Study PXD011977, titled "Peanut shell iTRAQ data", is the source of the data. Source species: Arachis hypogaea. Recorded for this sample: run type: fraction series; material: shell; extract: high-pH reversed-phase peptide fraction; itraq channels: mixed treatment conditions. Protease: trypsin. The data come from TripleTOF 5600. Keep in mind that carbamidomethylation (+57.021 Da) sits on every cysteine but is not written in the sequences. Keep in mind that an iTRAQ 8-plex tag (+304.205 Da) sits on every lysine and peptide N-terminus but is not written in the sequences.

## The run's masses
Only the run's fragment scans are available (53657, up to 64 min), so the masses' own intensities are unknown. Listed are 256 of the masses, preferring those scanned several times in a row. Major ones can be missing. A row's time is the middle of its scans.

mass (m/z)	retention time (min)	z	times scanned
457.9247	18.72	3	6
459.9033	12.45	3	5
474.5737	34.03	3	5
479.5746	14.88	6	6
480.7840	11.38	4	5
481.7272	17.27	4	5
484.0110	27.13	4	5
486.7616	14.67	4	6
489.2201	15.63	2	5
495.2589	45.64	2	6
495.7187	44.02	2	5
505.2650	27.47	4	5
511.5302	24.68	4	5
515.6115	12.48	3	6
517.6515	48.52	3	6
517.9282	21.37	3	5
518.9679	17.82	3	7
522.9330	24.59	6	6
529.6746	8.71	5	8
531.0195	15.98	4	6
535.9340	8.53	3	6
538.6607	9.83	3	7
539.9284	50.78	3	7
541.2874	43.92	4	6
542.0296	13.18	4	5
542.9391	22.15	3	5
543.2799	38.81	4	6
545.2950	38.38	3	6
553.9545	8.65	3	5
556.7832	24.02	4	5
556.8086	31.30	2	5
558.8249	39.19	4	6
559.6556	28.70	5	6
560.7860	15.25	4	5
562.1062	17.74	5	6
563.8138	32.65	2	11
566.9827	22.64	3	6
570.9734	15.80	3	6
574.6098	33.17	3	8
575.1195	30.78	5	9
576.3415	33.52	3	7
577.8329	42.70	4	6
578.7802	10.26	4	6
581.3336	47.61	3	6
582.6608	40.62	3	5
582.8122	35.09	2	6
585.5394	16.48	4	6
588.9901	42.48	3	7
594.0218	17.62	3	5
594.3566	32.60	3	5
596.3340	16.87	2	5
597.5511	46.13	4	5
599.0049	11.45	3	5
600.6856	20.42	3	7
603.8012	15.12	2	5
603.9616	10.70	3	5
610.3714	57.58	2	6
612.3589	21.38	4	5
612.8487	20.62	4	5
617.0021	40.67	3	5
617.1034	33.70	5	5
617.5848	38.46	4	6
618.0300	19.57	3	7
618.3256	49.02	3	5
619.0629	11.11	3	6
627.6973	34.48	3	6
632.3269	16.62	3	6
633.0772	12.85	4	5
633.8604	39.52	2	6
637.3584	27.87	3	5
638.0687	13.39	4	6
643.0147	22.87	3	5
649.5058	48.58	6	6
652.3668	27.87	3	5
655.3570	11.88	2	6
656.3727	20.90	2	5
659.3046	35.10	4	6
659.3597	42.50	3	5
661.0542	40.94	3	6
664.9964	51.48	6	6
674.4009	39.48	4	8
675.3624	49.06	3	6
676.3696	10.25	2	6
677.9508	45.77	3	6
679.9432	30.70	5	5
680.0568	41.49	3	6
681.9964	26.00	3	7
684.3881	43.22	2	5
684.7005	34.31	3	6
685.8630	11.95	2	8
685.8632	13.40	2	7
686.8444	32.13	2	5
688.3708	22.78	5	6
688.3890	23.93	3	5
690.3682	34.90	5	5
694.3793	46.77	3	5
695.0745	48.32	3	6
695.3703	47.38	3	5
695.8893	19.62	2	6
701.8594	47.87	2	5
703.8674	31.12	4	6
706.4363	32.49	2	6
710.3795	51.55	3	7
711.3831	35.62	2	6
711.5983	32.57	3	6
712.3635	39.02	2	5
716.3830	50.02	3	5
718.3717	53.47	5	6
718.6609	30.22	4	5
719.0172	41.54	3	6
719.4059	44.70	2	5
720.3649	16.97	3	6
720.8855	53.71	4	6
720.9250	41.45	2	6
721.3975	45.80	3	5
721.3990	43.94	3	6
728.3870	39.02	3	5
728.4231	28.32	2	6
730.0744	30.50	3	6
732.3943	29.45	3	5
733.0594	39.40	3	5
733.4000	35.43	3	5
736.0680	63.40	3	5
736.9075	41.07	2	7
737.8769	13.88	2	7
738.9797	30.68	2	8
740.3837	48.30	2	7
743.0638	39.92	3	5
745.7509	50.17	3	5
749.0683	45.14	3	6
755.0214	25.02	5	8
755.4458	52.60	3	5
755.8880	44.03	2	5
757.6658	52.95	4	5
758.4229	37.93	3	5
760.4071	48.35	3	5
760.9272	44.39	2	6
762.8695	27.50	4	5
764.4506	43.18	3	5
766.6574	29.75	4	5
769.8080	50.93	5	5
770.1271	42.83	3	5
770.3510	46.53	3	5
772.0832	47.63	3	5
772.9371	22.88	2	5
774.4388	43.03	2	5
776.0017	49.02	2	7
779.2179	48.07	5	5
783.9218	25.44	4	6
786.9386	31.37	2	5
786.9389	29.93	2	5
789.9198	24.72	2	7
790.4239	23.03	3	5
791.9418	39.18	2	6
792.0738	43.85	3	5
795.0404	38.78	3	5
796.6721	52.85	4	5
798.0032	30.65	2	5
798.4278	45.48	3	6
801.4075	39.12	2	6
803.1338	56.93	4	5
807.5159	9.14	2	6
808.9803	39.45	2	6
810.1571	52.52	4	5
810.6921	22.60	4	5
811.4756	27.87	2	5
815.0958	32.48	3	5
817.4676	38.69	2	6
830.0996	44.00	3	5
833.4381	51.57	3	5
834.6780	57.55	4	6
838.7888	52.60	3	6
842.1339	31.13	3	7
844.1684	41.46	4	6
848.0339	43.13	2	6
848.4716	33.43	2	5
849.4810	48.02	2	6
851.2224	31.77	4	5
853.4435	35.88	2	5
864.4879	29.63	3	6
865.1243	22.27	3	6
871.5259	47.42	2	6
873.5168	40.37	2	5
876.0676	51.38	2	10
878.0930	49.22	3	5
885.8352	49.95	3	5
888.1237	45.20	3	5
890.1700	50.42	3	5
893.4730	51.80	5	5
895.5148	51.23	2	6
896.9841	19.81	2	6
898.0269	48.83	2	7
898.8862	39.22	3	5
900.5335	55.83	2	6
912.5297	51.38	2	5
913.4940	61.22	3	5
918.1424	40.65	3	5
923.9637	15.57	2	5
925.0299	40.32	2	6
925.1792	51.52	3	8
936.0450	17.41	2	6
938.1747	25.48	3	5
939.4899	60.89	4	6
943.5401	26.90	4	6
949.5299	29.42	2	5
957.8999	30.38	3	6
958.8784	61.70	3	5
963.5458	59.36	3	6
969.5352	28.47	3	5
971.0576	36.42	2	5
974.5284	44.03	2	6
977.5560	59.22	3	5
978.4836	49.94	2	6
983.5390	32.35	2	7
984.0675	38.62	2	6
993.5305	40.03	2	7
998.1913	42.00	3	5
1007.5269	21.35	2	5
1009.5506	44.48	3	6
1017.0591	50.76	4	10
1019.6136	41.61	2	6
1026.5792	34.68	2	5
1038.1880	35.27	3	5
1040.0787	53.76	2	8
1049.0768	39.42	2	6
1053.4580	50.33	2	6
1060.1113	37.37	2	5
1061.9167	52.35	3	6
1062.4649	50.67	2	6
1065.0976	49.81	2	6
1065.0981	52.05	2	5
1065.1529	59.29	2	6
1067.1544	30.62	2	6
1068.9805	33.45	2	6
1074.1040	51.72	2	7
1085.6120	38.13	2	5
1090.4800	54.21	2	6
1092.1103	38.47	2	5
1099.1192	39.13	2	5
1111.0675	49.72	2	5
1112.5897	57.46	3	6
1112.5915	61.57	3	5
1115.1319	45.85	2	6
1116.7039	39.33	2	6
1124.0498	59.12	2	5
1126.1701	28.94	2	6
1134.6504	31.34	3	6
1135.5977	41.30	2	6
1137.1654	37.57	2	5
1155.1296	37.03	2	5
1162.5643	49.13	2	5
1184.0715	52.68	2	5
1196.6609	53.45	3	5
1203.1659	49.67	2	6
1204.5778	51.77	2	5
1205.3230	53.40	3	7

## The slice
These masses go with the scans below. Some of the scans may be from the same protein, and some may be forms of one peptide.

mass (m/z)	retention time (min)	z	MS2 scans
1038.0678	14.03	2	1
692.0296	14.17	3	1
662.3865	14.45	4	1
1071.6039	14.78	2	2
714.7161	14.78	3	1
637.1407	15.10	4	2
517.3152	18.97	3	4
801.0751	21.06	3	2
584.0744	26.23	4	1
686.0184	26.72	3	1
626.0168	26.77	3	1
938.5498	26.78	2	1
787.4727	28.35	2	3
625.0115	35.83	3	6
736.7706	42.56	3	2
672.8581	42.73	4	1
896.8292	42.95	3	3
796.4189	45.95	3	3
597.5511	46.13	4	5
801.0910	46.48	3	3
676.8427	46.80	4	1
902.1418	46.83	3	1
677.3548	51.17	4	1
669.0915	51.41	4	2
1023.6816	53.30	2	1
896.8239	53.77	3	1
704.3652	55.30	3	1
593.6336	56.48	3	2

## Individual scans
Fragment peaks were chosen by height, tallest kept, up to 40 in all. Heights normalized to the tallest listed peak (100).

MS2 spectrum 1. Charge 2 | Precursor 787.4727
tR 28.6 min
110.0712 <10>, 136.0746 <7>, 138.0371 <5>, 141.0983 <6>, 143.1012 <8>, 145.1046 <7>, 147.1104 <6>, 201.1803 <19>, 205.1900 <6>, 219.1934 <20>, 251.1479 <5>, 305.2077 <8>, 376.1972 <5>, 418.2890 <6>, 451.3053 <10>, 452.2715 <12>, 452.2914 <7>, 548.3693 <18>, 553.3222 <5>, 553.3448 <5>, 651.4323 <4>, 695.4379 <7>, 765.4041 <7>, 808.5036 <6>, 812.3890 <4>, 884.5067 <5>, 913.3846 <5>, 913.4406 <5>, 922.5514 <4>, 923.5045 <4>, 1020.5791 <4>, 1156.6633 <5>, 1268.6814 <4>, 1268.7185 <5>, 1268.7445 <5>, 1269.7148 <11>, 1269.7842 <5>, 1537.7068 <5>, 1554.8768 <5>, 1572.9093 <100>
Annotated peaks: 651.4323 (y3 +SLK) | 922.5514 (y6 +VGD) | 1156.6633 (y8 +SF) | 418.2890 (b1 +L) | 923.5045 (b6)
Ranking:
- LSFVGDSLK	0.35
- FTPDIFPK isolated at M+1	0.20
- other	0.45
Another sequence also explains some of the peaks.

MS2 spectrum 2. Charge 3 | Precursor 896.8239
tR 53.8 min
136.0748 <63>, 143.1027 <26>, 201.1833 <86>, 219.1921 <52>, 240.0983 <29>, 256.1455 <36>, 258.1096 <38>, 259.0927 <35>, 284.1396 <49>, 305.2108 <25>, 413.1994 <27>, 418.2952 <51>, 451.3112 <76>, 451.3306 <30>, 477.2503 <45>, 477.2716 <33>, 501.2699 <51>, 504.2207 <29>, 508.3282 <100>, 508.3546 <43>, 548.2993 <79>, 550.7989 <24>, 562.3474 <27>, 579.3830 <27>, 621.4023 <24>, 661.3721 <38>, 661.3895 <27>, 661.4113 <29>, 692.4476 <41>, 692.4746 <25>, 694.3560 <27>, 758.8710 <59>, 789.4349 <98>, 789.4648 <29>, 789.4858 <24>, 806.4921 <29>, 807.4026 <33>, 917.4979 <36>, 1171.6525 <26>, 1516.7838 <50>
Annotated peaks: 451.3112 (y1 +K) | 508.3282 (y2 +G) | 692.4476 (y4 +AL) | 806.4921 (y5 +N) | 477.2503 (b2 +GD) | 548.2993 (b3 +A) | 661.3895 (b4 +I) | 789.4349 (b5 +Q) | 917.4979 (b6 +Q) | 789.4858 (y5-NH3) | 305.2108 (whole tag)
Ranking:
- GDAIQQTSSVFDSLENALGK	0.90

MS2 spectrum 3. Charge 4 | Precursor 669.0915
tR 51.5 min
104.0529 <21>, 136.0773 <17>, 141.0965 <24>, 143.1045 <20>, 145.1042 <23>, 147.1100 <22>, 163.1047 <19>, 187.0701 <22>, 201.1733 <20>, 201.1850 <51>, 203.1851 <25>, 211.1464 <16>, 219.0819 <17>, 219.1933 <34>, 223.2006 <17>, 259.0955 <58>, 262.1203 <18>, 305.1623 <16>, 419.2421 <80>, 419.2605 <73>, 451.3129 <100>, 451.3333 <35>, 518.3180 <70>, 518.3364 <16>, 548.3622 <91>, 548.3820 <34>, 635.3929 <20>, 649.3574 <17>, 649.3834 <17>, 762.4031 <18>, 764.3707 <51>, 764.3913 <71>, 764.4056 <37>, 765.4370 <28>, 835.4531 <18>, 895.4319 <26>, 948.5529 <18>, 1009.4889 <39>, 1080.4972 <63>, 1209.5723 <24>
Annotated peaks: 451.3129 (y1 +K) | 548.3622 (y2 +P) | 635.3929 (y3 +S) | 948.5529 (y6 +ALE) | 419.2605 (b1 +N) | 518.3180 (b2 +V) | 649.3574 (b3 +M) | 764.3913 (b4 +D) | 895.4319 (b5 +M) | 1009.4889 (b6 +N) | 1080.4972 (b7 +A) | 1209.5723 (b8 +E) | 104.0529 (M immonium)
Ranking:
- NVMDMNAELGGFAAALESPK	0.99

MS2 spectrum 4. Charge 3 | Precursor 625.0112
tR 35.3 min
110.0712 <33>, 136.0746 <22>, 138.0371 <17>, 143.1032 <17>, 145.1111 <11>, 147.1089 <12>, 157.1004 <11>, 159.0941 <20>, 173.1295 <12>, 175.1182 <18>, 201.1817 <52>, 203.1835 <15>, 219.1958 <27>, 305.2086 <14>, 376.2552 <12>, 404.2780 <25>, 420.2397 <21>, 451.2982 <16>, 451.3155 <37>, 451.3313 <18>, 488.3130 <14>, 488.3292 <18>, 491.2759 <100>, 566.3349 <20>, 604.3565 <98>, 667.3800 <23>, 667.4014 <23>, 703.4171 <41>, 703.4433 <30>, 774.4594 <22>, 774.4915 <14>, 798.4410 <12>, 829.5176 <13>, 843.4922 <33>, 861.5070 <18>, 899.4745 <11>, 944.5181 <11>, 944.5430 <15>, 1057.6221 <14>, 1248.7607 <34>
Annotated peaks: 451.3155 (y1 +K) | 566.3349 (y2 +D) | 667.4014 (y3 +T) | 798.4410 (y4 +M) | 899.4745 (y5 +T) | 376.2552 (b1 +A) | 491.2759 (b2 +D) | 604.3565 (b3 +L) | 703.4171 (b4 +V) | 774.4594 (b5 +A) | 861.5070 (b6 +S) | 843.4922 (b6-H2O) | 1057.6221 (b8-H2O) | 305.2086 (whole tag)
Ranking:
- ADLVASLTMTDK	0.99

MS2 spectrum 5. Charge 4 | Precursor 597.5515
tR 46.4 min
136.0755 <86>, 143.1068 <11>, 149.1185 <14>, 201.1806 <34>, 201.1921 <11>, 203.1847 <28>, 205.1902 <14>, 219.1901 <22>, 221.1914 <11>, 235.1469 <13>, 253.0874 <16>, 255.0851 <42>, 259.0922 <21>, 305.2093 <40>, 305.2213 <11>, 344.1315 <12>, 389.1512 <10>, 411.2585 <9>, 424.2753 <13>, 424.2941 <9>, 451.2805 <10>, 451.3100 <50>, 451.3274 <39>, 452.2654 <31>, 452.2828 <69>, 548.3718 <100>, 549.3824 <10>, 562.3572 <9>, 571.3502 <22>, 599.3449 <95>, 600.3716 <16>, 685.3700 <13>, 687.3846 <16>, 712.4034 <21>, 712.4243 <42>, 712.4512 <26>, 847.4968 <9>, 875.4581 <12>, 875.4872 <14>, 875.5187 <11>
Annotated peaks: 451.3100 (y1 +K) | 548.3718 (y2 +P) | 452.2828 (b1 +F) | 599.3449 (b2 +F) | 712.4243 (b3 +I) | 875.4872 (b4 +Y) | 424.2941 (a1) | 571.3502 (a2) | 847.4968 (a4) | 259.0922 (internal EE) | 136.0755 (Y immonium) | 305.2093 (whole tag)
Ranking:
- FFIYVQNYEESDPK	0.90

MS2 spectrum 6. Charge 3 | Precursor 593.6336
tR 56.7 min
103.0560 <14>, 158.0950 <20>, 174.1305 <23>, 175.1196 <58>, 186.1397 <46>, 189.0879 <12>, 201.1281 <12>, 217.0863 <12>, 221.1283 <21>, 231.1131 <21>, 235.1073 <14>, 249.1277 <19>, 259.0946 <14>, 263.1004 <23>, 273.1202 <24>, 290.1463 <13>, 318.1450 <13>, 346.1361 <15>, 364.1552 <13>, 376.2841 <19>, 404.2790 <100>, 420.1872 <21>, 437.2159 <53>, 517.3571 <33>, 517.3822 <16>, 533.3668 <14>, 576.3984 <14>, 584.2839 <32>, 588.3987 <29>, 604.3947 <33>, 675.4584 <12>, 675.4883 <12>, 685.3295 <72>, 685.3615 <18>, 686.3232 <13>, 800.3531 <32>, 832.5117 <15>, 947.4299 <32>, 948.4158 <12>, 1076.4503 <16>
Annotated peaks: 175.1196 (y1 +R) | 290.1463 (y2 +D) | 437.2159 (y3 +F) | 584.2839 (y4 +F) | 685.3295 (y5 +T) | 800.3531 (y6 +D) | 947.4299 (y7 +F) | 1076.4503 (y8 +E) | 404.2790 (b1 +V) | 517.3571 (b2 +I) | 588.3987 (b3 +A) | 158.0950 (y1-NH3) | 273.1202 (y2-NH3) | 420.1872 (y3-NH3) | 376.2841 (a1) | 235.1073 (internal FD-CO) | 263.1004 (internal FD)
Ranking:
- VIADEFDTFFDR	0.75
- other	0.25

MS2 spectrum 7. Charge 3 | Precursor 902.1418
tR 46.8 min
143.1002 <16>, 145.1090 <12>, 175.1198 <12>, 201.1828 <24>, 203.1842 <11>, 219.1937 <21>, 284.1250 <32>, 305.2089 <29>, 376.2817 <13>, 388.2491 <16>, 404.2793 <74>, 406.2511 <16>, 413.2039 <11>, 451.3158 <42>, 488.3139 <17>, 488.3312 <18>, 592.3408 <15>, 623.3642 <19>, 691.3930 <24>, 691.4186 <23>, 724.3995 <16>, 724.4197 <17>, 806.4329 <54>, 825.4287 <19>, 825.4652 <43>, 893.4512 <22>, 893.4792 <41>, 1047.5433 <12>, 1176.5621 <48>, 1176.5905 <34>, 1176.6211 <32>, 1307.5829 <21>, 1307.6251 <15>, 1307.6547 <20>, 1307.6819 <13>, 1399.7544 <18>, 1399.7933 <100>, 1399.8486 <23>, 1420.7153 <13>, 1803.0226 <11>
Annotated peaks: 451.3158 (y1 +K) | 623.3642 (y3 +GD) | 724.4197 (y4 +T) | 825.4652 (y5 +T) | 592.3408 (b2 +TW) | 691.4186 (b3 +V) | 806.4329 (b4 +D) | 893.4792 (b5 +S) | 1047.5433 (b7 +PG) | 1176.5905 (b8 +E) | 1307.6251 (b9 +M) | 1420.7153 (b10 +I) | 284.1250 (internal PGE)
Ranking:
- TWVDSPGEMIMTNLTTGDK	0.99

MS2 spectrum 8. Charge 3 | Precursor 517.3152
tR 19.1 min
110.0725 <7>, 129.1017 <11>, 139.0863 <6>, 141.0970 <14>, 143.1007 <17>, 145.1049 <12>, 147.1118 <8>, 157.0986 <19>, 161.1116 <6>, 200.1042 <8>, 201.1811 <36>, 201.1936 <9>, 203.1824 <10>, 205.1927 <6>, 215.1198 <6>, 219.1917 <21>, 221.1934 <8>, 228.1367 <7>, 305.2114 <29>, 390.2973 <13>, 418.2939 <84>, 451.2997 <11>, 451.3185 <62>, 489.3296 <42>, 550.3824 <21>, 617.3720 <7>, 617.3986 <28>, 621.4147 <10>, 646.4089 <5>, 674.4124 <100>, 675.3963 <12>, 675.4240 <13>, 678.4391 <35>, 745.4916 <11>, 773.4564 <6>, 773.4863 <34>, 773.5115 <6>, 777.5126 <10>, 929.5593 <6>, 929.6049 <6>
Annotated peaks: 451.3185 (y1 +K) | 550.3824 (y2 +V) | 621.4147 (y3 +A) | 418.2939 (b1 +L) | 929.5593 (b5) | 390.2973 (a1) | 674.4124 (a3) | 110.0725 (H immonium) | 305.2114 (whole tag)
Ranking:
- LHFNLAVK	0.50
- other	0.50

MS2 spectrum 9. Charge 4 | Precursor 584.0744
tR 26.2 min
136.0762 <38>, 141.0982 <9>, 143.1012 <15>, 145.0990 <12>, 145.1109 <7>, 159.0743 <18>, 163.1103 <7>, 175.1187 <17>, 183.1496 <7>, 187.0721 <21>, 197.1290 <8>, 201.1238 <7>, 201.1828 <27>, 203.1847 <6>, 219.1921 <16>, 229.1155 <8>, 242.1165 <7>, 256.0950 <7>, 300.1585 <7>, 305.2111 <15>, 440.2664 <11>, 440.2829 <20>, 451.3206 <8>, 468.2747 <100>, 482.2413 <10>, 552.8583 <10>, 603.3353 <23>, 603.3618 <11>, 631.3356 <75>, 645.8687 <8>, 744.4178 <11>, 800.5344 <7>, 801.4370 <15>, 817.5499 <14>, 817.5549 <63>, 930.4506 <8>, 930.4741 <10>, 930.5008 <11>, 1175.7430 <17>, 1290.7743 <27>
Annotated peaks: 175.1187 (y1 +R) | 817.5549 (y4 +PLK) | 552.8583 (y7++ +STV) | 1175.7430 (y8 +A) | 1290.7743 (y9 +D) | 468.2747 (b1 +Y) | 631.3356 (b2 +Y) | 744.4178 (b3 +I) | 801.4370 (b4 +G) | 930.4741 (b5 +E) | 800.5344 (y4-NH3) | 440.2829 (a1) | 603.3353 (a2) | 159.0743 (internal AS) | 187.0721 (internal GE) | 197.1290 (internal VP) | 201.1238 (internal TV) | 229.1155 (internal ID) | 136.0762 (Y immonium) | 305.2111 (whole tag)
Ranking:
- YYIGEIDASTVPLKR	0.99

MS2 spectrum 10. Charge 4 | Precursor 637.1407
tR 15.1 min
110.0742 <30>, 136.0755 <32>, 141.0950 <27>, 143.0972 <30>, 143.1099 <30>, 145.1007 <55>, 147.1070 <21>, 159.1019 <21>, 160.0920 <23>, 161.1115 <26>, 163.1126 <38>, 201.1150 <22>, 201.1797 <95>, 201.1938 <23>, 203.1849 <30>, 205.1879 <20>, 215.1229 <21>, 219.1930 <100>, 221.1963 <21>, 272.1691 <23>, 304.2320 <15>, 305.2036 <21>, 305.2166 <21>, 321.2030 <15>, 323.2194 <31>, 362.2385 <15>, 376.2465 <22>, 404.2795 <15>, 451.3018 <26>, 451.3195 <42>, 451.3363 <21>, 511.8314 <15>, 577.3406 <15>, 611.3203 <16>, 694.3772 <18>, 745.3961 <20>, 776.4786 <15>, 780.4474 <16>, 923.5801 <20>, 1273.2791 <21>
Annotated peaks: 451.3195 (y1 +K) | 923.5801 (b2 +KW) | 511.8314 (b3++ +V)
Ranking:
- KWVVENQIGKK	0.90

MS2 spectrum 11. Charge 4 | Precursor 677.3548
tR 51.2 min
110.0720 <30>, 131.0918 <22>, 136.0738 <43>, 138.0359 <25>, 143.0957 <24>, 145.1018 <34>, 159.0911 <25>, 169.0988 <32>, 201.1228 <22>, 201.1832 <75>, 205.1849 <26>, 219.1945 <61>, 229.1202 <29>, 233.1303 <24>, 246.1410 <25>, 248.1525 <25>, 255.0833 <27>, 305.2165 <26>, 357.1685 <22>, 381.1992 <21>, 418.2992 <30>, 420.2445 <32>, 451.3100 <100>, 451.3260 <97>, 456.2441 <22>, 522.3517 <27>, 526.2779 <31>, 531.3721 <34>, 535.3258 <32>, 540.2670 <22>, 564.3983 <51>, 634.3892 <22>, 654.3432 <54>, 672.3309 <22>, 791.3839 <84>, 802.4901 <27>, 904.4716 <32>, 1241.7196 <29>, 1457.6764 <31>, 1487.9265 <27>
Annotated peaks: 451.3260 (y1 +K) | 564.3983 (y2 +L) | 420.2445 (b1 +D) | 654.3432 (b3 +AY) | 791.3839 (b4 +H) | 904.4716 (b5 +L) | 526.2779 (b6++ +F) | 672.3309 (b8++ +YE) | 1457.6764 (b9 +N) | 110.0720 (H immonium) | 136.0738 (Y immonium)
Ranking:
- DAYHLFYENLQSLDELK	0.99

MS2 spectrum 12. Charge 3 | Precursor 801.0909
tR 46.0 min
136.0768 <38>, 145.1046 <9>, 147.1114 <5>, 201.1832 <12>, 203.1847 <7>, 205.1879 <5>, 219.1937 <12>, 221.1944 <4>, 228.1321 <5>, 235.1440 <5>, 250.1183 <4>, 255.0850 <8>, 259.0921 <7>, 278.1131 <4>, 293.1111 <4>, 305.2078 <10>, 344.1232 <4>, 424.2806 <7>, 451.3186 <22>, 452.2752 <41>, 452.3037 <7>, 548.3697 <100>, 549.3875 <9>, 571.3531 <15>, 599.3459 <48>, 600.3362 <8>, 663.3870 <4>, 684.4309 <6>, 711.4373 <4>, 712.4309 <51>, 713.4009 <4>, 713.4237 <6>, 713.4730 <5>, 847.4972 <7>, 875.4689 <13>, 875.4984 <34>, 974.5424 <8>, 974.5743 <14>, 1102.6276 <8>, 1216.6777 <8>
Annotated peaks: 451.3186 (y1 +K) | 548.3697 (y2 +P) | 663.3870 (y3 +D) | 452.2752 (b1 +F) | 599.3459 (b2 +F) | 712.4309 (b3 +I) | 875.4984 (b4 +Y) | 974.5743 (b5 +V) | 1102.6276 (b6 +Q) | 1216.6777 (b7 +N) | 875.4689 (y5-H2O) | 424.2806 (a1) | 571.3531 (a2) | 684.4309 (a3) | 847.4972 (a4) | 228.1321 (internal VQ) | 250.1183 (internal NY-CO) | 259.0921 (internal EE) | 278.1131 (internal NY) | 293.1111 (internal YE) | 136.0768 (Y immonium)
Ranking:
- FFIYVQNYEETDPK	0.99

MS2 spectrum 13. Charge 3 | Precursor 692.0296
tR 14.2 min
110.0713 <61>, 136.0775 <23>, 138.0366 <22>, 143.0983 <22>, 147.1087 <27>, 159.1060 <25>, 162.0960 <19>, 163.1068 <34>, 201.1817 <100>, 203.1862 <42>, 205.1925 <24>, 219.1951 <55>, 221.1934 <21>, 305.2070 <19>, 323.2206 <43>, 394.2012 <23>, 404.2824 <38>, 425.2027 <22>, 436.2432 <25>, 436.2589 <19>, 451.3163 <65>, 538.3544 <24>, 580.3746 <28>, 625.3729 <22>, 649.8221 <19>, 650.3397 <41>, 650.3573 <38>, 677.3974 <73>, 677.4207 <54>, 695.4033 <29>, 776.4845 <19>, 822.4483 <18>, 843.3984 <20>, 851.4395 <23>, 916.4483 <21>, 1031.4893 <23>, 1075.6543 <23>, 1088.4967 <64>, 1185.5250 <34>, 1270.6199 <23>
Annotated peaks: 451.3163 (y1 +K) | 677.4207 (y3 +PE) | 776.4845 (y4 +V) | 436.2589 (b1 +M) | 650.3397 (b3 +VD) | 394.2012 (b4++ +H) | 916.4483 (b5 +E) | 1031.4893 (b6 +D) | 1088.4967 (b7 +G) | 649.8221 (b9++ +PL) | 110.0713 (H immonium)
Ranking:
- MVDHEDGPLVPEK	0.99

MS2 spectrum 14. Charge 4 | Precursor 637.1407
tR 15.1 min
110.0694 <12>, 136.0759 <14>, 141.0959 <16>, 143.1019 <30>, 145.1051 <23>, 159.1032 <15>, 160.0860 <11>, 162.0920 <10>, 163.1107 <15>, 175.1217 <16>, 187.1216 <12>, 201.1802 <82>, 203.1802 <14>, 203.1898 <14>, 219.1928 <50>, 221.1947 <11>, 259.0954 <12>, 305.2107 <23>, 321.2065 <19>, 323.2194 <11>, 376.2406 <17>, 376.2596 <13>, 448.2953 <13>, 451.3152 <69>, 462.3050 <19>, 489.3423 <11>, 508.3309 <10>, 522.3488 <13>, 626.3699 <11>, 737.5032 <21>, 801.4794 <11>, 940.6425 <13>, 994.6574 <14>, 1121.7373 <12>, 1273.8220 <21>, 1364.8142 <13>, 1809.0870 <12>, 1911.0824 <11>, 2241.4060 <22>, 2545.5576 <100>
Annotated peaks: 451.3152 (y1 +K) | 940.6425 (y3 +GK) | 1809.0870 (y10) | 737.5032 (b1 +K) | 462.3050 (b2++ +W) | 1121.7373 (b4 +VV) | 1364.8142 (b6 +EN) | 994.6574 (a3) | 305.2107 (whole tag)
Ranking:
- KWVVENQIGKK	0.99

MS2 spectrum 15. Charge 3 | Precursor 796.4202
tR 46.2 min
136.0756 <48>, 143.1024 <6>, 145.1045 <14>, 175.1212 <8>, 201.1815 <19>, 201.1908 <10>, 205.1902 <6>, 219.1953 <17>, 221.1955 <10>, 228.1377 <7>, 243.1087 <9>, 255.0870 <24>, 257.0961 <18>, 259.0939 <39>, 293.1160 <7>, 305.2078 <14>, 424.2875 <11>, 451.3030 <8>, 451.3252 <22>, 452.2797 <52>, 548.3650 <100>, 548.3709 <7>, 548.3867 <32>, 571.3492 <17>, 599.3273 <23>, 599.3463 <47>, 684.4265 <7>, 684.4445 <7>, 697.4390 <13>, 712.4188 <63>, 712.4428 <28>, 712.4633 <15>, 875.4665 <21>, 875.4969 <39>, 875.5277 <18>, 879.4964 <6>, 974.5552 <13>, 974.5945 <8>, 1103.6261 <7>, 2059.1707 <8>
The same neutral mass as scan 5, at another charge and at about the same time. Recurring here: scan 5's b1, b2, b4 and y2.
Annotated peaks: 451.3252 (y1 +K) | 548.3709 (y2 +P) | 452.2797 (b1 +F) | 599.3463 (b2 +F) | 712.4428 (b3 +I) | 875.4969 (b4 +Y) | 974.5552 (b5 +V) | 424.2875 (a1) | 571.3492 (a2) | 684.4445 (a3) | 136.0756 (Y immonium)
Ranking:
- FFIYVQNYEESDPK	0.99

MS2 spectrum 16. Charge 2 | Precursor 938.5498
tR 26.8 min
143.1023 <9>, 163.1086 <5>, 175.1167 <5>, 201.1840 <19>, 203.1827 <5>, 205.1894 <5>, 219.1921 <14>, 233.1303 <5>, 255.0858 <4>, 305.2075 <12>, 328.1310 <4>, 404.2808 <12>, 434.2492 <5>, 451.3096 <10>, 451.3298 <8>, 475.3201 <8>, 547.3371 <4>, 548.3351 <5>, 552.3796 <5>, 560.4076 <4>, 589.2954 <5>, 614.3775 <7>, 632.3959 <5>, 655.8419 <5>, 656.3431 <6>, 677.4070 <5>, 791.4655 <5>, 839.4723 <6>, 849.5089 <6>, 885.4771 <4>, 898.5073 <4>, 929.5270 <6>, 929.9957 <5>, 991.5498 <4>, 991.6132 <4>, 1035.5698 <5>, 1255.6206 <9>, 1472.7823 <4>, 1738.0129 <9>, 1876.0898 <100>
Annotated peaks: 451.3096 (y1 +K) | 614.3775 (y2 +Y) | 898.5073 (y5 +GVQ) | 1472.7823 (y10) | 404.2808 (b1 +V) | 475.3201 (b2 +A) | 849.5089 (b5 +LNF) | 1035.5698 (b7 +EG) | 560.4076 (a3) | 929.5270 (parent-H2O++)
Ranking:
- VALNFEGVQYK	0.99

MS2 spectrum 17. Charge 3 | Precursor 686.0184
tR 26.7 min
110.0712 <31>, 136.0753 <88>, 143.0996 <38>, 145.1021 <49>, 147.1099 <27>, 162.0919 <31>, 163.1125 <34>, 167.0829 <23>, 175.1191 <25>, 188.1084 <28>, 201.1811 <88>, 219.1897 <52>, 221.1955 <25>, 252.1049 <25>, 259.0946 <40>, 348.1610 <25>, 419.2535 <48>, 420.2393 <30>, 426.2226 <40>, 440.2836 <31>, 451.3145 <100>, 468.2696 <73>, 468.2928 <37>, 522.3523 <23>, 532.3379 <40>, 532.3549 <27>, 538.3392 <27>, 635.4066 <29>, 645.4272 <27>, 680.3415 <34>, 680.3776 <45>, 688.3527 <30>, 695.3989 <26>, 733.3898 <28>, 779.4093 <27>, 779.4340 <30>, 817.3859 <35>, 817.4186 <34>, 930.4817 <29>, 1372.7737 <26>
Annotated peaks: 175.1191 (y1 +R) | 426.2226 (y3 +HN) | 688.3527 (y5 +YV) | 817.3859 (y6 +E) | 930.4817 (y7 +L) | 468.2696 (b1 +Y) | 779.4340 (b4 +PDV) | 440.2836 (a1) | 680.3415 (parent-NH3+++) | 110.0712 (H immonium) | 136.0753 (Y immonium)
Ranking:
- YPDVPSYLEYVHNR	0.99

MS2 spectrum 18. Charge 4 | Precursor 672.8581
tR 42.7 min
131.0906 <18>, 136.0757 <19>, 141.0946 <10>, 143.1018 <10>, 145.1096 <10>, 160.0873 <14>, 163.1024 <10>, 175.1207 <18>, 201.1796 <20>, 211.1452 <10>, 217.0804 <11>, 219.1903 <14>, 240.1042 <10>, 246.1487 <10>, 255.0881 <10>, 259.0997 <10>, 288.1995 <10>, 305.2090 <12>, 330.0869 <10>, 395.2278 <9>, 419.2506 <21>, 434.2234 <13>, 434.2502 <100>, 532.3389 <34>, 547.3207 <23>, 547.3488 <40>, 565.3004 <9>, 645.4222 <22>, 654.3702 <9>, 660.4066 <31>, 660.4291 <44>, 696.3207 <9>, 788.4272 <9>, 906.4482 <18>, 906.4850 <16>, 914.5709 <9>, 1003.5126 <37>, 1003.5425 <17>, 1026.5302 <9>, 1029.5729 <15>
Annotated peaks: 175.1207 (y1 +R) | 696.3207 (y6) | 906.4850 (y8 +PL) | 1003.5126 (y9 +P) | 434.2502 (b1 +E) | 547.3488 (b2 +I) | 660.4291 (b3 +L)
Ranking:
- EILPPSLTSVSEQPPLFDGTTR	0.90

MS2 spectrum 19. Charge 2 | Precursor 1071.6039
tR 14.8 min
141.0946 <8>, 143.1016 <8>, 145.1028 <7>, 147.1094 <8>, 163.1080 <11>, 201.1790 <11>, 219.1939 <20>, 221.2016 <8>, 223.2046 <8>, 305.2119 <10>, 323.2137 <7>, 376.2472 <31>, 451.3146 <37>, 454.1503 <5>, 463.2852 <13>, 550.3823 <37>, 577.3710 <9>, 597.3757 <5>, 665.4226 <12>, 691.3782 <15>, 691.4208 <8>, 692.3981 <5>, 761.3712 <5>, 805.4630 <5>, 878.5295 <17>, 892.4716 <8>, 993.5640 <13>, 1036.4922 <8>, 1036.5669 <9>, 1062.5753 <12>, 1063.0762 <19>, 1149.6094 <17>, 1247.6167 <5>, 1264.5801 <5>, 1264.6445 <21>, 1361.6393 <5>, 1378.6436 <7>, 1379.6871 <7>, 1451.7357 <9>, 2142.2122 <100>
Annotated peaks: 451.3146 (y1 +K) | 550.3823 (y2 +V) | 665.4226 (y3 +D) | 878.5295 (y5 +NV) | 993.5640 (y6 +D) | 1451.7357 (y11) | 376.2472 (b1 +A) | 463.2852 (b2 +S) | 892.4716 (b6) | 1149.6094 (b9 +GSI) | 1264.6445 (b10 +D) | 1247.6167 (b10-NH3) | 1361.6393 (b11-NH3) | 1062.5753 (parent-H2O++) | 1063.0762 (parent-NH3++) | 305.2119 (whole tag)
Ranking:
- ASIDNSGSIDNVDVK	0.99

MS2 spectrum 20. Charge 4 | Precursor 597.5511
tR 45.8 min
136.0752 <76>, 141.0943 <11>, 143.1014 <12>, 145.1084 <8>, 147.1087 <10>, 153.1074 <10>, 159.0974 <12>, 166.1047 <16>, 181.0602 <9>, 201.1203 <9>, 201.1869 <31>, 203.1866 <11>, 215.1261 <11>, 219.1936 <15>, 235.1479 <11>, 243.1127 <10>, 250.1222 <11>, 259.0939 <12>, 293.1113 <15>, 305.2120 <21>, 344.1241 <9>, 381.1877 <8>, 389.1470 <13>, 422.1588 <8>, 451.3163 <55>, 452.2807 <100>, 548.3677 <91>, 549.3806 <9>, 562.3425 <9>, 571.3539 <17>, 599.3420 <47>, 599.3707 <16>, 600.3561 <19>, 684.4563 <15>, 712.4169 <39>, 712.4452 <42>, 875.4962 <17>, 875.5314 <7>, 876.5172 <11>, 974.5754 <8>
The same precursor as scan 5. The peaks in common include that scan's b1, b2, b4, y1 and y2.
Annotated peaks: 451.3163 (y1 +K) | 548.3677 (y2 +P) | 452.2807 (b1 +F) | 599.3420 (b2 +F) | 712.4452 (b3 +I) | 875.4962 (b4 +Y) | 974.5754 (b5 +V) | 571.3539 (a2) | 259.0939 (internal EE) | 293.1113 (internal YE) | 422.1588 (internal YEE) | 136.0752 (Y immonium) | 305.2120 (whole tag)
Ranking:
- FFIYVQNYEESDPK	0.99

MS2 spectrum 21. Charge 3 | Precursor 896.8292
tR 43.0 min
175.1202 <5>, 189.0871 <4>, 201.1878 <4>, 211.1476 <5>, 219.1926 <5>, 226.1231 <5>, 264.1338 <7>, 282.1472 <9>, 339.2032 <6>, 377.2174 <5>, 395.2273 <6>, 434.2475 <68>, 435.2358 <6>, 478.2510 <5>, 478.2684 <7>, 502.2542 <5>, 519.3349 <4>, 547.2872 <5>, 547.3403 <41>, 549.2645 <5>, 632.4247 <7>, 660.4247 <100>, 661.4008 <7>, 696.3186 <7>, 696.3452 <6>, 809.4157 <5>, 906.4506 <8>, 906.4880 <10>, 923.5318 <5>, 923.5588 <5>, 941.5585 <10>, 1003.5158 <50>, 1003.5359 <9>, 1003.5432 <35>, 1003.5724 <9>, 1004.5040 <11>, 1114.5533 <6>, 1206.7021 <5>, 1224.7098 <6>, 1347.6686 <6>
The same neutral mass as scan 18, in a different charge state and at about the same time. Shared peaks include that scan's b1, b2, b3, y1, y6 and y9.
Annotated peaks: 175.1202 (y1 +R) | 377.2174 (y3 +TT) | 549.2645 (y5 +DG) | 696.3186 (y6 +F) | 809.4157 (y7 +L) | 906.4506 (y8 +P) | 1003.5158 (y9 +P) | 502.2542 (y9++) | 1347.6686 (y12 +SEQ) | 434.2475 (b1 +E) | 547.3403 (b2 +I) | 660.4247 (b3 +L) | 941.5585 (b6 +PPS) | 1114.5533 (y10-NH3) | 923.5588 (b6-H2O) | 1224.7098 (b9-H2O) | 519.3349 (a2) | 632.4247 (a3) | 189.0871 (internal TS) | 264.1338 (internal PPS-H2O) | 282.1472 (internal PPS) | 395.2273 (internal LPPS)
Ranking:
- EILPPSLTSVSEQPPLFDGTTR	0.99

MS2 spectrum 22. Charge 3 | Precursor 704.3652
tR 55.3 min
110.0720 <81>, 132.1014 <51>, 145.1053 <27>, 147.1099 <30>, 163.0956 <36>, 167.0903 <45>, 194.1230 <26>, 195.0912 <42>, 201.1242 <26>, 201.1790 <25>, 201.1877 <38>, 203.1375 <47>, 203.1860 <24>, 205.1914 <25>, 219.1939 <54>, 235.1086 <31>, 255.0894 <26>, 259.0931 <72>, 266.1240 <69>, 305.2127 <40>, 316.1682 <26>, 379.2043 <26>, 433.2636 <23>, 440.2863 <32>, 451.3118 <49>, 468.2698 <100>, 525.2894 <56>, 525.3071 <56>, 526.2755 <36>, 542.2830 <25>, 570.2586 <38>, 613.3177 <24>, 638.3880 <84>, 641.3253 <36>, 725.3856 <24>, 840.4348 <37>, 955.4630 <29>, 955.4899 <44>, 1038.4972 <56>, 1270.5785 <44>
Annotated peaks: 132.1014 (y1 +L) | 203.1375 (y2 +A) | 468.2698 (b1 +Y) | 525.2894 (b2 +G) | 638.3880 (b3 +L) | 840.4348 (b5 +SD) | 955.4630 (b6 +D) | 1038.4972 (b7-H2O) | 440.2863 (a1) | 266.1240 (internal GHA) | 379.2043 (internal IGHA) | 110.0720 (H immonium) | 305.2127 (whole tag)
Ranking:
- YGLSDDTVDFIGHAIAL	0.85
- other	0.15

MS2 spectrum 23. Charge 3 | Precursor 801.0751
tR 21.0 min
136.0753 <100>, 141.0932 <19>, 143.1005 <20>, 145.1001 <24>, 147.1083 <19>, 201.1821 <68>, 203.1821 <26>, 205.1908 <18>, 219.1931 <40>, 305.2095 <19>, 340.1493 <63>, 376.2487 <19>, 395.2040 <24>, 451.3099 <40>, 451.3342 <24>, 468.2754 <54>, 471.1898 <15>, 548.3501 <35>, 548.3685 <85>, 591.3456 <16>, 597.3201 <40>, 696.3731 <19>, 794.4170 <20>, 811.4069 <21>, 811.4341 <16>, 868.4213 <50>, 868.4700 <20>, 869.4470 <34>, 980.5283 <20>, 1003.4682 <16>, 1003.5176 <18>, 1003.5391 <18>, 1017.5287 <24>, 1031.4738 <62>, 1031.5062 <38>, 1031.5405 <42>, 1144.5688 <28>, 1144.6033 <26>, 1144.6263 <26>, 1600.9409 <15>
Annotated peaks: 451.3099 (y1 +K) | 548.3685 (y2 +P) | 980.5283 (y6) | 468.2754 (b1 +Y) | 597.3201 (b2 +E) | 696.3731 (b3 +V) | 811.4069 (b4 +D) | 868.4213 (b5 +G) | 1031.5062 (b6 +Y) | 1144.5688 (b7 +I) | 136.0753 (Y immonium) | 305.2095 (whole tag)
Ranking:
- YEVDGYIYNSSEEPK	0.99

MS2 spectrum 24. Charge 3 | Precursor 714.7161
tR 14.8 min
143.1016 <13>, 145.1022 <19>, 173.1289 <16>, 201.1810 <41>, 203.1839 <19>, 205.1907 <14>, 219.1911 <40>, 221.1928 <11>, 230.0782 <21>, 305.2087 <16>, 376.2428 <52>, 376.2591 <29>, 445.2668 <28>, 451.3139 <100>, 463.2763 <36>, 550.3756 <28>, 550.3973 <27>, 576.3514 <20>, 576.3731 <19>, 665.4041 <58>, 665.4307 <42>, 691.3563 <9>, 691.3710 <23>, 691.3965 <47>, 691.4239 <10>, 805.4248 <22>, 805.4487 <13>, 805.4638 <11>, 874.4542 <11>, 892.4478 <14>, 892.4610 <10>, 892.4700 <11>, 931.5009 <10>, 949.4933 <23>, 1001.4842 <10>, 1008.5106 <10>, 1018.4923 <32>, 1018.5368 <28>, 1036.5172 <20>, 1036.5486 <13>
Same neutral mass as scan 19, in a different charge state and at about the same time. Recurring here: scan 19's b1, b2, b6 and y1.
Annotated peaks: 451.3139 (y1 +K) | 550.3973 (y2 +V) | 665.4041 (y3 +D) | 376.2428 (b1 +A) | 463.2763 (b2 +S) | 576.3731 (b3 +I) | 691.3965 (b4 +D) | 805.4248 (b5 +N) | 892.4700 (b6 +S) | 949.4933 (b7 +G) | 1036.5172 (b8 +S) | 445.2668 (b2-H2O) | 874.4542 (b6-H2O) | 1018.4923 (b8-H2O) | 230.0782 (internal DN) | 305.2087 (whole tag)
Ranking:
- ASIDNSGSIDNVDVK	0.99

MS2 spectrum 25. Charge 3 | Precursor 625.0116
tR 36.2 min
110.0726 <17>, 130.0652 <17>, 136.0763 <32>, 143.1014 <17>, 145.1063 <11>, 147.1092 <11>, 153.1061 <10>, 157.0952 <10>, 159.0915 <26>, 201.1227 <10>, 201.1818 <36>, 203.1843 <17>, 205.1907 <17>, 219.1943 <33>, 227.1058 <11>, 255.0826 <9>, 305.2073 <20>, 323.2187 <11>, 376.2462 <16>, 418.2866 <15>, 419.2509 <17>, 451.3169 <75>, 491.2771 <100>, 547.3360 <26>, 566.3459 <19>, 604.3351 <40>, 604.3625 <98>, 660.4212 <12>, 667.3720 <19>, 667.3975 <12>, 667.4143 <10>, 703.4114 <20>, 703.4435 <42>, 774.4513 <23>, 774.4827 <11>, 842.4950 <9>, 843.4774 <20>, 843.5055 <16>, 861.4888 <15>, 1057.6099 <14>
The same precursor as scan 4. The peaks in common include that scan's b1, b2, b3, b5, b6, y1, y2 and y3.
Annotated peaks: 451.3169 (y1 +K) | 566.3459 (y2 +D) | 667.3975 (y3 +T) | 376.2462 (b1 +A) | 491.2771 (b2 +D) | 604.3625 (b3 +L) | 774.4513 (b5 +VA) | 861.4888 (b6 +S) | 843.4774 (b6-H2O) | 1057.6099 (b8-H2O) | 201.1227 (internal SL)
Ranking:
- ADLVASLTMTDK	0.99

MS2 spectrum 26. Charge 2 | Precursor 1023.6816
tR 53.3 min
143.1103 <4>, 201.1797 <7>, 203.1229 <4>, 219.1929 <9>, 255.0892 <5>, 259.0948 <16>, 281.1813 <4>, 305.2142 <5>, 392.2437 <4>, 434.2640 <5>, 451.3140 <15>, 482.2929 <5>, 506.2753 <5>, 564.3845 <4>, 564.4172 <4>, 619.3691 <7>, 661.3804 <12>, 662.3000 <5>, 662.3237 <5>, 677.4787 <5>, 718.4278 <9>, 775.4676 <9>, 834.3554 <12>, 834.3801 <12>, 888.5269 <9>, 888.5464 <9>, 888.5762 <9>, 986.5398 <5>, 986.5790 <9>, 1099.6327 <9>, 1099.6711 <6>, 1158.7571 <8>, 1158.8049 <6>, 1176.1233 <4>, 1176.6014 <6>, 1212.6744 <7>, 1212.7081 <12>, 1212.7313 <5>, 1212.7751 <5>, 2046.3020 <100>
Annotated peaks: 451.3140 (y1 +K) | 677.4787 (y3 +LL) | 1158.7571 (y8) | 392.2437 (b1 +S) | 506.2753 (b2 +N) | 619.3691 (b3 +I) | 718.4278 (b4 +V) | 775.4676 (b5 +G) | 888.5464 (b6 +L) | 2046.3020 (parent)
Ranking:
- SNIVGLPASLLLLK	0.99

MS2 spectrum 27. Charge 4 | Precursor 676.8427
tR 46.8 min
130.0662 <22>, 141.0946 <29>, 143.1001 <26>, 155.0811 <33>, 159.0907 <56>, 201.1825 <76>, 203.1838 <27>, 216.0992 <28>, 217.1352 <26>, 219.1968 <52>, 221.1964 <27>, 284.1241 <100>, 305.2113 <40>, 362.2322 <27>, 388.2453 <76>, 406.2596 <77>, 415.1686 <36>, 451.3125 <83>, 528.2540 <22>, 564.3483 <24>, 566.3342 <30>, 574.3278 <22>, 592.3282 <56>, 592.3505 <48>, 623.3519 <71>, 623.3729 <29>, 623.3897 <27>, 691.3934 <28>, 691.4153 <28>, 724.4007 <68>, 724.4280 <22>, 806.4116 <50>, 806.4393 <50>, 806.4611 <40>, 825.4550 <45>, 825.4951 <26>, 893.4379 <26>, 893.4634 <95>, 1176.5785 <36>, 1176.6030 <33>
Same neutral mass as scan 7, in a different charge state and at about the same time. Recurring here: that scan's b2, b3, b4, b5, b8, y1, y3 and y5.
Annotated peaks: 451.3125 (y1 +K) | 566.3342 (y2 +D) | 623.3729 (y3 +G) | 724.4007 (y4 +T) | 825.4550 (y5 +T) | 406.2596 (b1 +T) | 592.3505 (b2 +W) | 691.4153 (b3 +V) | 806.4393 (b4 +D) | 893.4634 (b5 +S) | 1176.5785 (b8 +PGE) | 574.3278 (b2-H2O) | 564.3483 (a2) | 155.0811 (internal PG) | 216.0992 (internal TN) | 284.1241 (internal PGE) | 159.0907 (W immonium) | 305.2113 (whole tag)
Ranking:
- TWVDSPGEMIMTNLTTGDK	0.99

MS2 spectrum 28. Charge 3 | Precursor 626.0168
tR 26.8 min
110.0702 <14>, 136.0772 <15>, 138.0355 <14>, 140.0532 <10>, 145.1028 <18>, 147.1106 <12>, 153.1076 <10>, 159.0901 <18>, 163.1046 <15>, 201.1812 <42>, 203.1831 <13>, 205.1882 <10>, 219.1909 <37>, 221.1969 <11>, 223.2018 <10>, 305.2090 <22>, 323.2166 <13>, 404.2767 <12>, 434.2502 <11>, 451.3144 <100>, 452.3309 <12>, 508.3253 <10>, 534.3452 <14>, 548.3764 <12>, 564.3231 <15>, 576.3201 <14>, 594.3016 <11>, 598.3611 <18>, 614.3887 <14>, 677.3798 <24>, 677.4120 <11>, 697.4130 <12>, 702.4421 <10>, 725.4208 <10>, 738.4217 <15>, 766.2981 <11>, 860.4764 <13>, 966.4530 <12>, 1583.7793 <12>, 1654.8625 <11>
The same neutral mass as scan 16, in a different charge state and at about the same time. Recurring here: that scan's b1, y1 and y2.
Annotated peaks: 451.3144 (y1 +K) | 614.3887 (y2 +Y) | 404.2767 (b1 +V) | 702.4421 (b4 +ALN) | 725.4208 (y3-NH3) | 136.0772 (Y immonium)
Ranking:
- VALNFEGVQYK	0.90

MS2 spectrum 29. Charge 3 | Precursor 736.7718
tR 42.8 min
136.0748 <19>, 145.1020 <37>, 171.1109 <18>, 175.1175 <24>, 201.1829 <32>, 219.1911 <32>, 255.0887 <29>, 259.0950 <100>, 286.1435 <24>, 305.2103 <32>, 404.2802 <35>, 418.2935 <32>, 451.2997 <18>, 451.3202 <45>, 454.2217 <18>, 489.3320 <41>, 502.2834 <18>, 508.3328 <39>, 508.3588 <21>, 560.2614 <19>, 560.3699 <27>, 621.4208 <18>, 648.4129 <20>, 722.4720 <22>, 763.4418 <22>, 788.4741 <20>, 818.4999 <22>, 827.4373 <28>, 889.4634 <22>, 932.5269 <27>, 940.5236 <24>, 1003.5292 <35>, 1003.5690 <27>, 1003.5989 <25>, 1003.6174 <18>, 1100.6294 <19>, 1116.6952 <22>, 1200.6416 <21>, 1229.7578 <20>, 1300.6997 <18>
Annotated peaks: 451.3202 (y1 +K) | 508.3328 (y2 +G) | 621.4208 (y3 +L) | 722.4720 (y4 +T) | 418.2935 (b1 +I) | 489.3320 (b2 +A) | 818.4999 (b5 +LTD) | 932.5269 (b6 +N) | 1003.5690 (b7 +A) | 1229.7578 (b9 +II) | 305.2103 (whole tag)
Ranking:
- IALTDNAIIEQTLGK	0.99

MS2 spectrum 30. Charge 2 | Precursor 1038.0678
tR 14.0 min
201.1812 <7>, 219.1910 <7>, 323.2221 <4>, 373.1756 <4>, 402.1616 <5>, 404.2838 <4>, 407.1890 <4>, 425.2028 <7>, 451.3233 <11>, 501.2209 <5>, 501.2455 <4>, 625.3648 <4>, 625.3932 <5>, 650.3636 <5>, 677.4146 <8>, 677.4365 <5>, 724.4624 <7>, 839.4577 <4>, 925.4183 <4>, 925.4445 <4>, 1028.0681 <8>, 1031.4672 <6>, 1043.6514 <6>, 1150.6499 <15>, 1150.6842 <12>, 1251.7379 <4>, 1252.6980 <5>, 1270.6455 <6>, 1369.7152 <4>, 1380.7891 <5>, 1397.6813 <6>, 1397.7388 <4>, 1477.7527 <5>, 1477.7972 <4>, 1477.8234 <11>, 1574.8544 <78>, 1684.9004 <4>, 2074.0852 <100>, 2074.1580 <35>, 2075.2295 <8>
Annotated peaks: nothing assigned
Ranking: no confident match

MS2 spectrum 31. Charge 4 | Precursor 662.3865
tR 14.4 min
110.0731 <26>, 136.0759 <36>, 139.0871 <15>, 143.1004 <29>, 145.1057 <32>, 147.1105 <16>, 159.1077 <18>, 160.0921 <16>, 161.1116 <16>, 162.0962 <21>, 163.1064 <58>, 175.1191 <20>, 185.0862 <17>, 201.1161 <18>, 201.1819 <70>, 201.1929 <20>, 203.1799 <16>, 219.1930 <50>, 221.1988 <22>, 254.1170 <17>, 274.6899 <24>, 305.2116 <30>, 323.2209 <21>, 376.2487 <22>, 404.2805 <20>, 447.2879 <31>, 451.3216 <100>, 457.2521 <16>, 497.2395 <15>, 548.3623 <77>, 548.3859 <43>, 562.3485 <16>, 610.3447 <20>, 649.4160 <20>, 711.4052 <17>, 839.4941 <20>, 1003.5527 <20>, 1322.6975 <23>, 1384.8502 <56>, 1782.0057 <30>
Annotated peaks: 451.3216 (y1 +K) | 548.3623 (y2 +P) | 274.6899 (y2++) | 649.4160 (y3 +T) | 376.2487 (b1 +A) | 447.2879 (b2 +A) | 610.3447 (b3 +Y) | 711.4052 (b4 +T) | 1384.8502 (b7 +QLK) | 839.4941 (y11-NH3++) | 1782.0057 (b12-H2O) | 136.0759 (Y immonium) | 305.2116 (whole tag)
Ranking:
- AAYTQLKPSSGSVVTPK	0.99

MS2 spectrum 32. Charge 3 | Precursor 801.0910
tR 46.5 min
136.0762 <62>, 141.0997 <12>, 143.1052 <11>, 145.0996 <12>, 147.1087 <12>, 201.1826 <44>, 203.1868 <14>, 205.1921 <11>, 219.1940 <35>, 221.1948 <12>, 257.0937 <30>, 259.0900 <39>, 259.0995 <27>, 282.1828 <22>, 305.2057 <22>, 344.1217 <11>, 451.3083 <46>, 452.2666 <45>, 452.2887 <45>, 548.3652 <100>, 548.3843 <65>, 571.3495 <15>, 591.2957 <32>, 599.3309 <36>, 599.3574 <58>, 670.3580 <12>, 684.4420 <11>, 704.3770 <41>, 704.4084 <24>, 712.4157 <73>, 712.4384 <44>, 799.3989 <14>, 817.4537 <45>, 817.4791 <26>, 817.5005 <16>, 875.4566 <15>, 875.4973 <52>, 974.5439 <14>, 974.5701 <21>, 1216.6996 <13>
The same precursor as scan 12 and at about the same time. The peaks in common include that scan's b2, b3, b4, b5 and y2.
Annotated peaks: 548.3652 (y2 +PK) | 452.2887 (b1 +F) | 599.3574 (b2 +F) | 712.4384 (b3 +I) | 875.4973 (b4 +Y) | 974.5701 (b5 +V) | 571.3495 (a2) | 684.4420 (a3) | 136.0762 (Y immonium)
Ranking:
- FFIYVQNYEETDPK	0.90

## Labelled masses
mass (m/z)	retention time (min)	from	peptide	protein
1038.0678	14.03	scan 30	no label	-
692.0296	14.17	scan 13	MVDHEDGPLVPEK	Methyltransferase (A0A445ESM8)
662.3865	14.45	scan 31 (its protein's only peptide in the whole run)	AAYTQLKPSSGSVVTPK	3,4-dihydroxy-2-butanone kinase (A0A444Z1I5) (rests on one peptide)
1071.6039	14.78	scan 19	ASIDNSGSIDNVDVK	Oxysterol-binding protein (A0A445A9I3)
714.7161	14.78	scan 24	ASIDNSGSIDNVDVK	Oxysterol-binding protein (A0A445A9I3)
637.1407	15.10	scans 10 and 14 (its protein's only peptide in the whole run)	KWVVENQIGKK	Adenylyl cyclase-associated protein (A0A445CE54) (rests on one peptide)
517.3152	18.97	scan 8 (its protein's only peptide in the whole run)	LHFNLAVK (uncertain)	Uncharacterized protein (A0A6B9VA71), if the peptide is right (rests on one peptide)
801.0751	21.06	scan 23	YEVDGYIYNSSEEPK	a variant or close relative of Oxysterol-binding protein (A0A445A9I3)
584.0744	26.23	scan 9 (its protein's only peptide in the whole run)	YYIGEIDASTVPLKR	Cytochrome b5 heme-binding domain-containing protein (A0A445BS87) (rests on one peptide)
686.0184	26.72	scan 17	YPDVPSYLEYVHNR	ubiquitinyl hydrolase 1 (A0A445C4I0)
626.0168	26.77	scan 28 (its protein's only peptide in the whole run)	VALNFEGVQYK	MED20 (rests on one peptide)
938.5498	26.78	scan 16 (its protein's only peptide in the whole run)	VALNFEGVQYK	MED20 (rests on one peptide)
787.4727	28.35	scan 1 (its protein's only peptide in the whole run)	LSFVGDSLK (only a guess)	Uroporphyrinogen decarboxylase (A0A445CI62), if the peptide is right (rests on one peptide)
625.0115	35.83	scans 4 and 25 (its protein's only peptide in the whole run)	ADLVASLTMTDK	Mitochondrial outer membrane protein porin (A0A445B3G3) (rests on one peptide)
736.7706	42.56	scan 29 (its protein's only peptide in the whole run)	IALTDNAIIEQTLGK	60S ribosomal protein (A0A444YWM5) (rests on one peptide)
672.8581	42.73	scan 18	EILPPSLTSVSEQPPLFDGTTR	glutathione transferase (A0A445EE69)
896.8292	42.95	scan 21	EILPPSLTSVSEQPPLFDGTTR	glutathione transferase (A0A445EE69)
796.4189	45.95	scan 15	FFIYVQNYEESDPK	Guanosine nucleotide diphosphate dissociation inhibitor (A0A445DN92)
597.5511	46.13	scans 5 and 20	FFIYVQNYEESDPK	Guanosine nucleotide diphosphate dissociation inhibitor (A0A445DN92)
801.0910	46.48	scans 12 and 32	FFIYVQNYEETDPK	a variant or close relative of Guanosine nucleotide diphosphate dissociation inhibitor (A0A445DN92)
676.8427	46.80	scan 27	TWVDSPGEMIMTNLTTGDK	Oxysterol-binding protein (A0A445A9I3)
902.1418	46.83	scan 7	TWVDSPGEMIMTNLTTGDK	Oxysterol-binding protein (A0A445A9I3)
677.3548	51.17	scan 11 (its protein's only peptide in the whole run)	DAYHLFYENLQSLDELK	Senescence-associated carboxylesterase 101 (A0A444XYV1) (rests on one peptide)
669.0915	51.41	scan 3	NVMDMNAELGGFAAALESPK	Methyltransferase (A0A445ESM8)
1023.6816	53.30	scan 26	SNIVGLPASLLLLK	Uncharacterized protein (A0A444YI88)
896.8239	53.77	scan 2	GDAIQQTSSVFDSLENALGK	glutathione transferase (A0A445EE69)
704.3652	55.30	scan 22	YGLSDDTVDFIGHAIAL	Guanosine nucleotide diphosphate dissociation inhibitor (A0A445DN92)
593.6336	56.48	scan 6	VIADEFDTFFDR (uncertain)	-

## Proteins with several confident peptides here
- Scans 2, 18 and 21: 2 peptides of glutathione transferase (Ahy_A02g008025, A0A445EE69). These scans cover residues 8-29 and 139-158 of its 237 residues.
- Scans 3 and 13: 2 peptides of Methyltransferase (Ahy_A01g003122, A0A445ESM8). These scans cover residues 479-498 and 599-611 of its 632 residues.
- Scans 5, 12, 15, 20, 22 and 32: 3 peptides of Guanosine nucleotide diphosphate dissociation inhibitor (Ahy_A03g010704, A0A445DN92) or of its close relatives.
- Scans 7, 19, 23, 24 and 27: 3 peptides of Oxysterol-binding protein (Ahy_B03g068376, A0A445A9I3) or of its close relatives.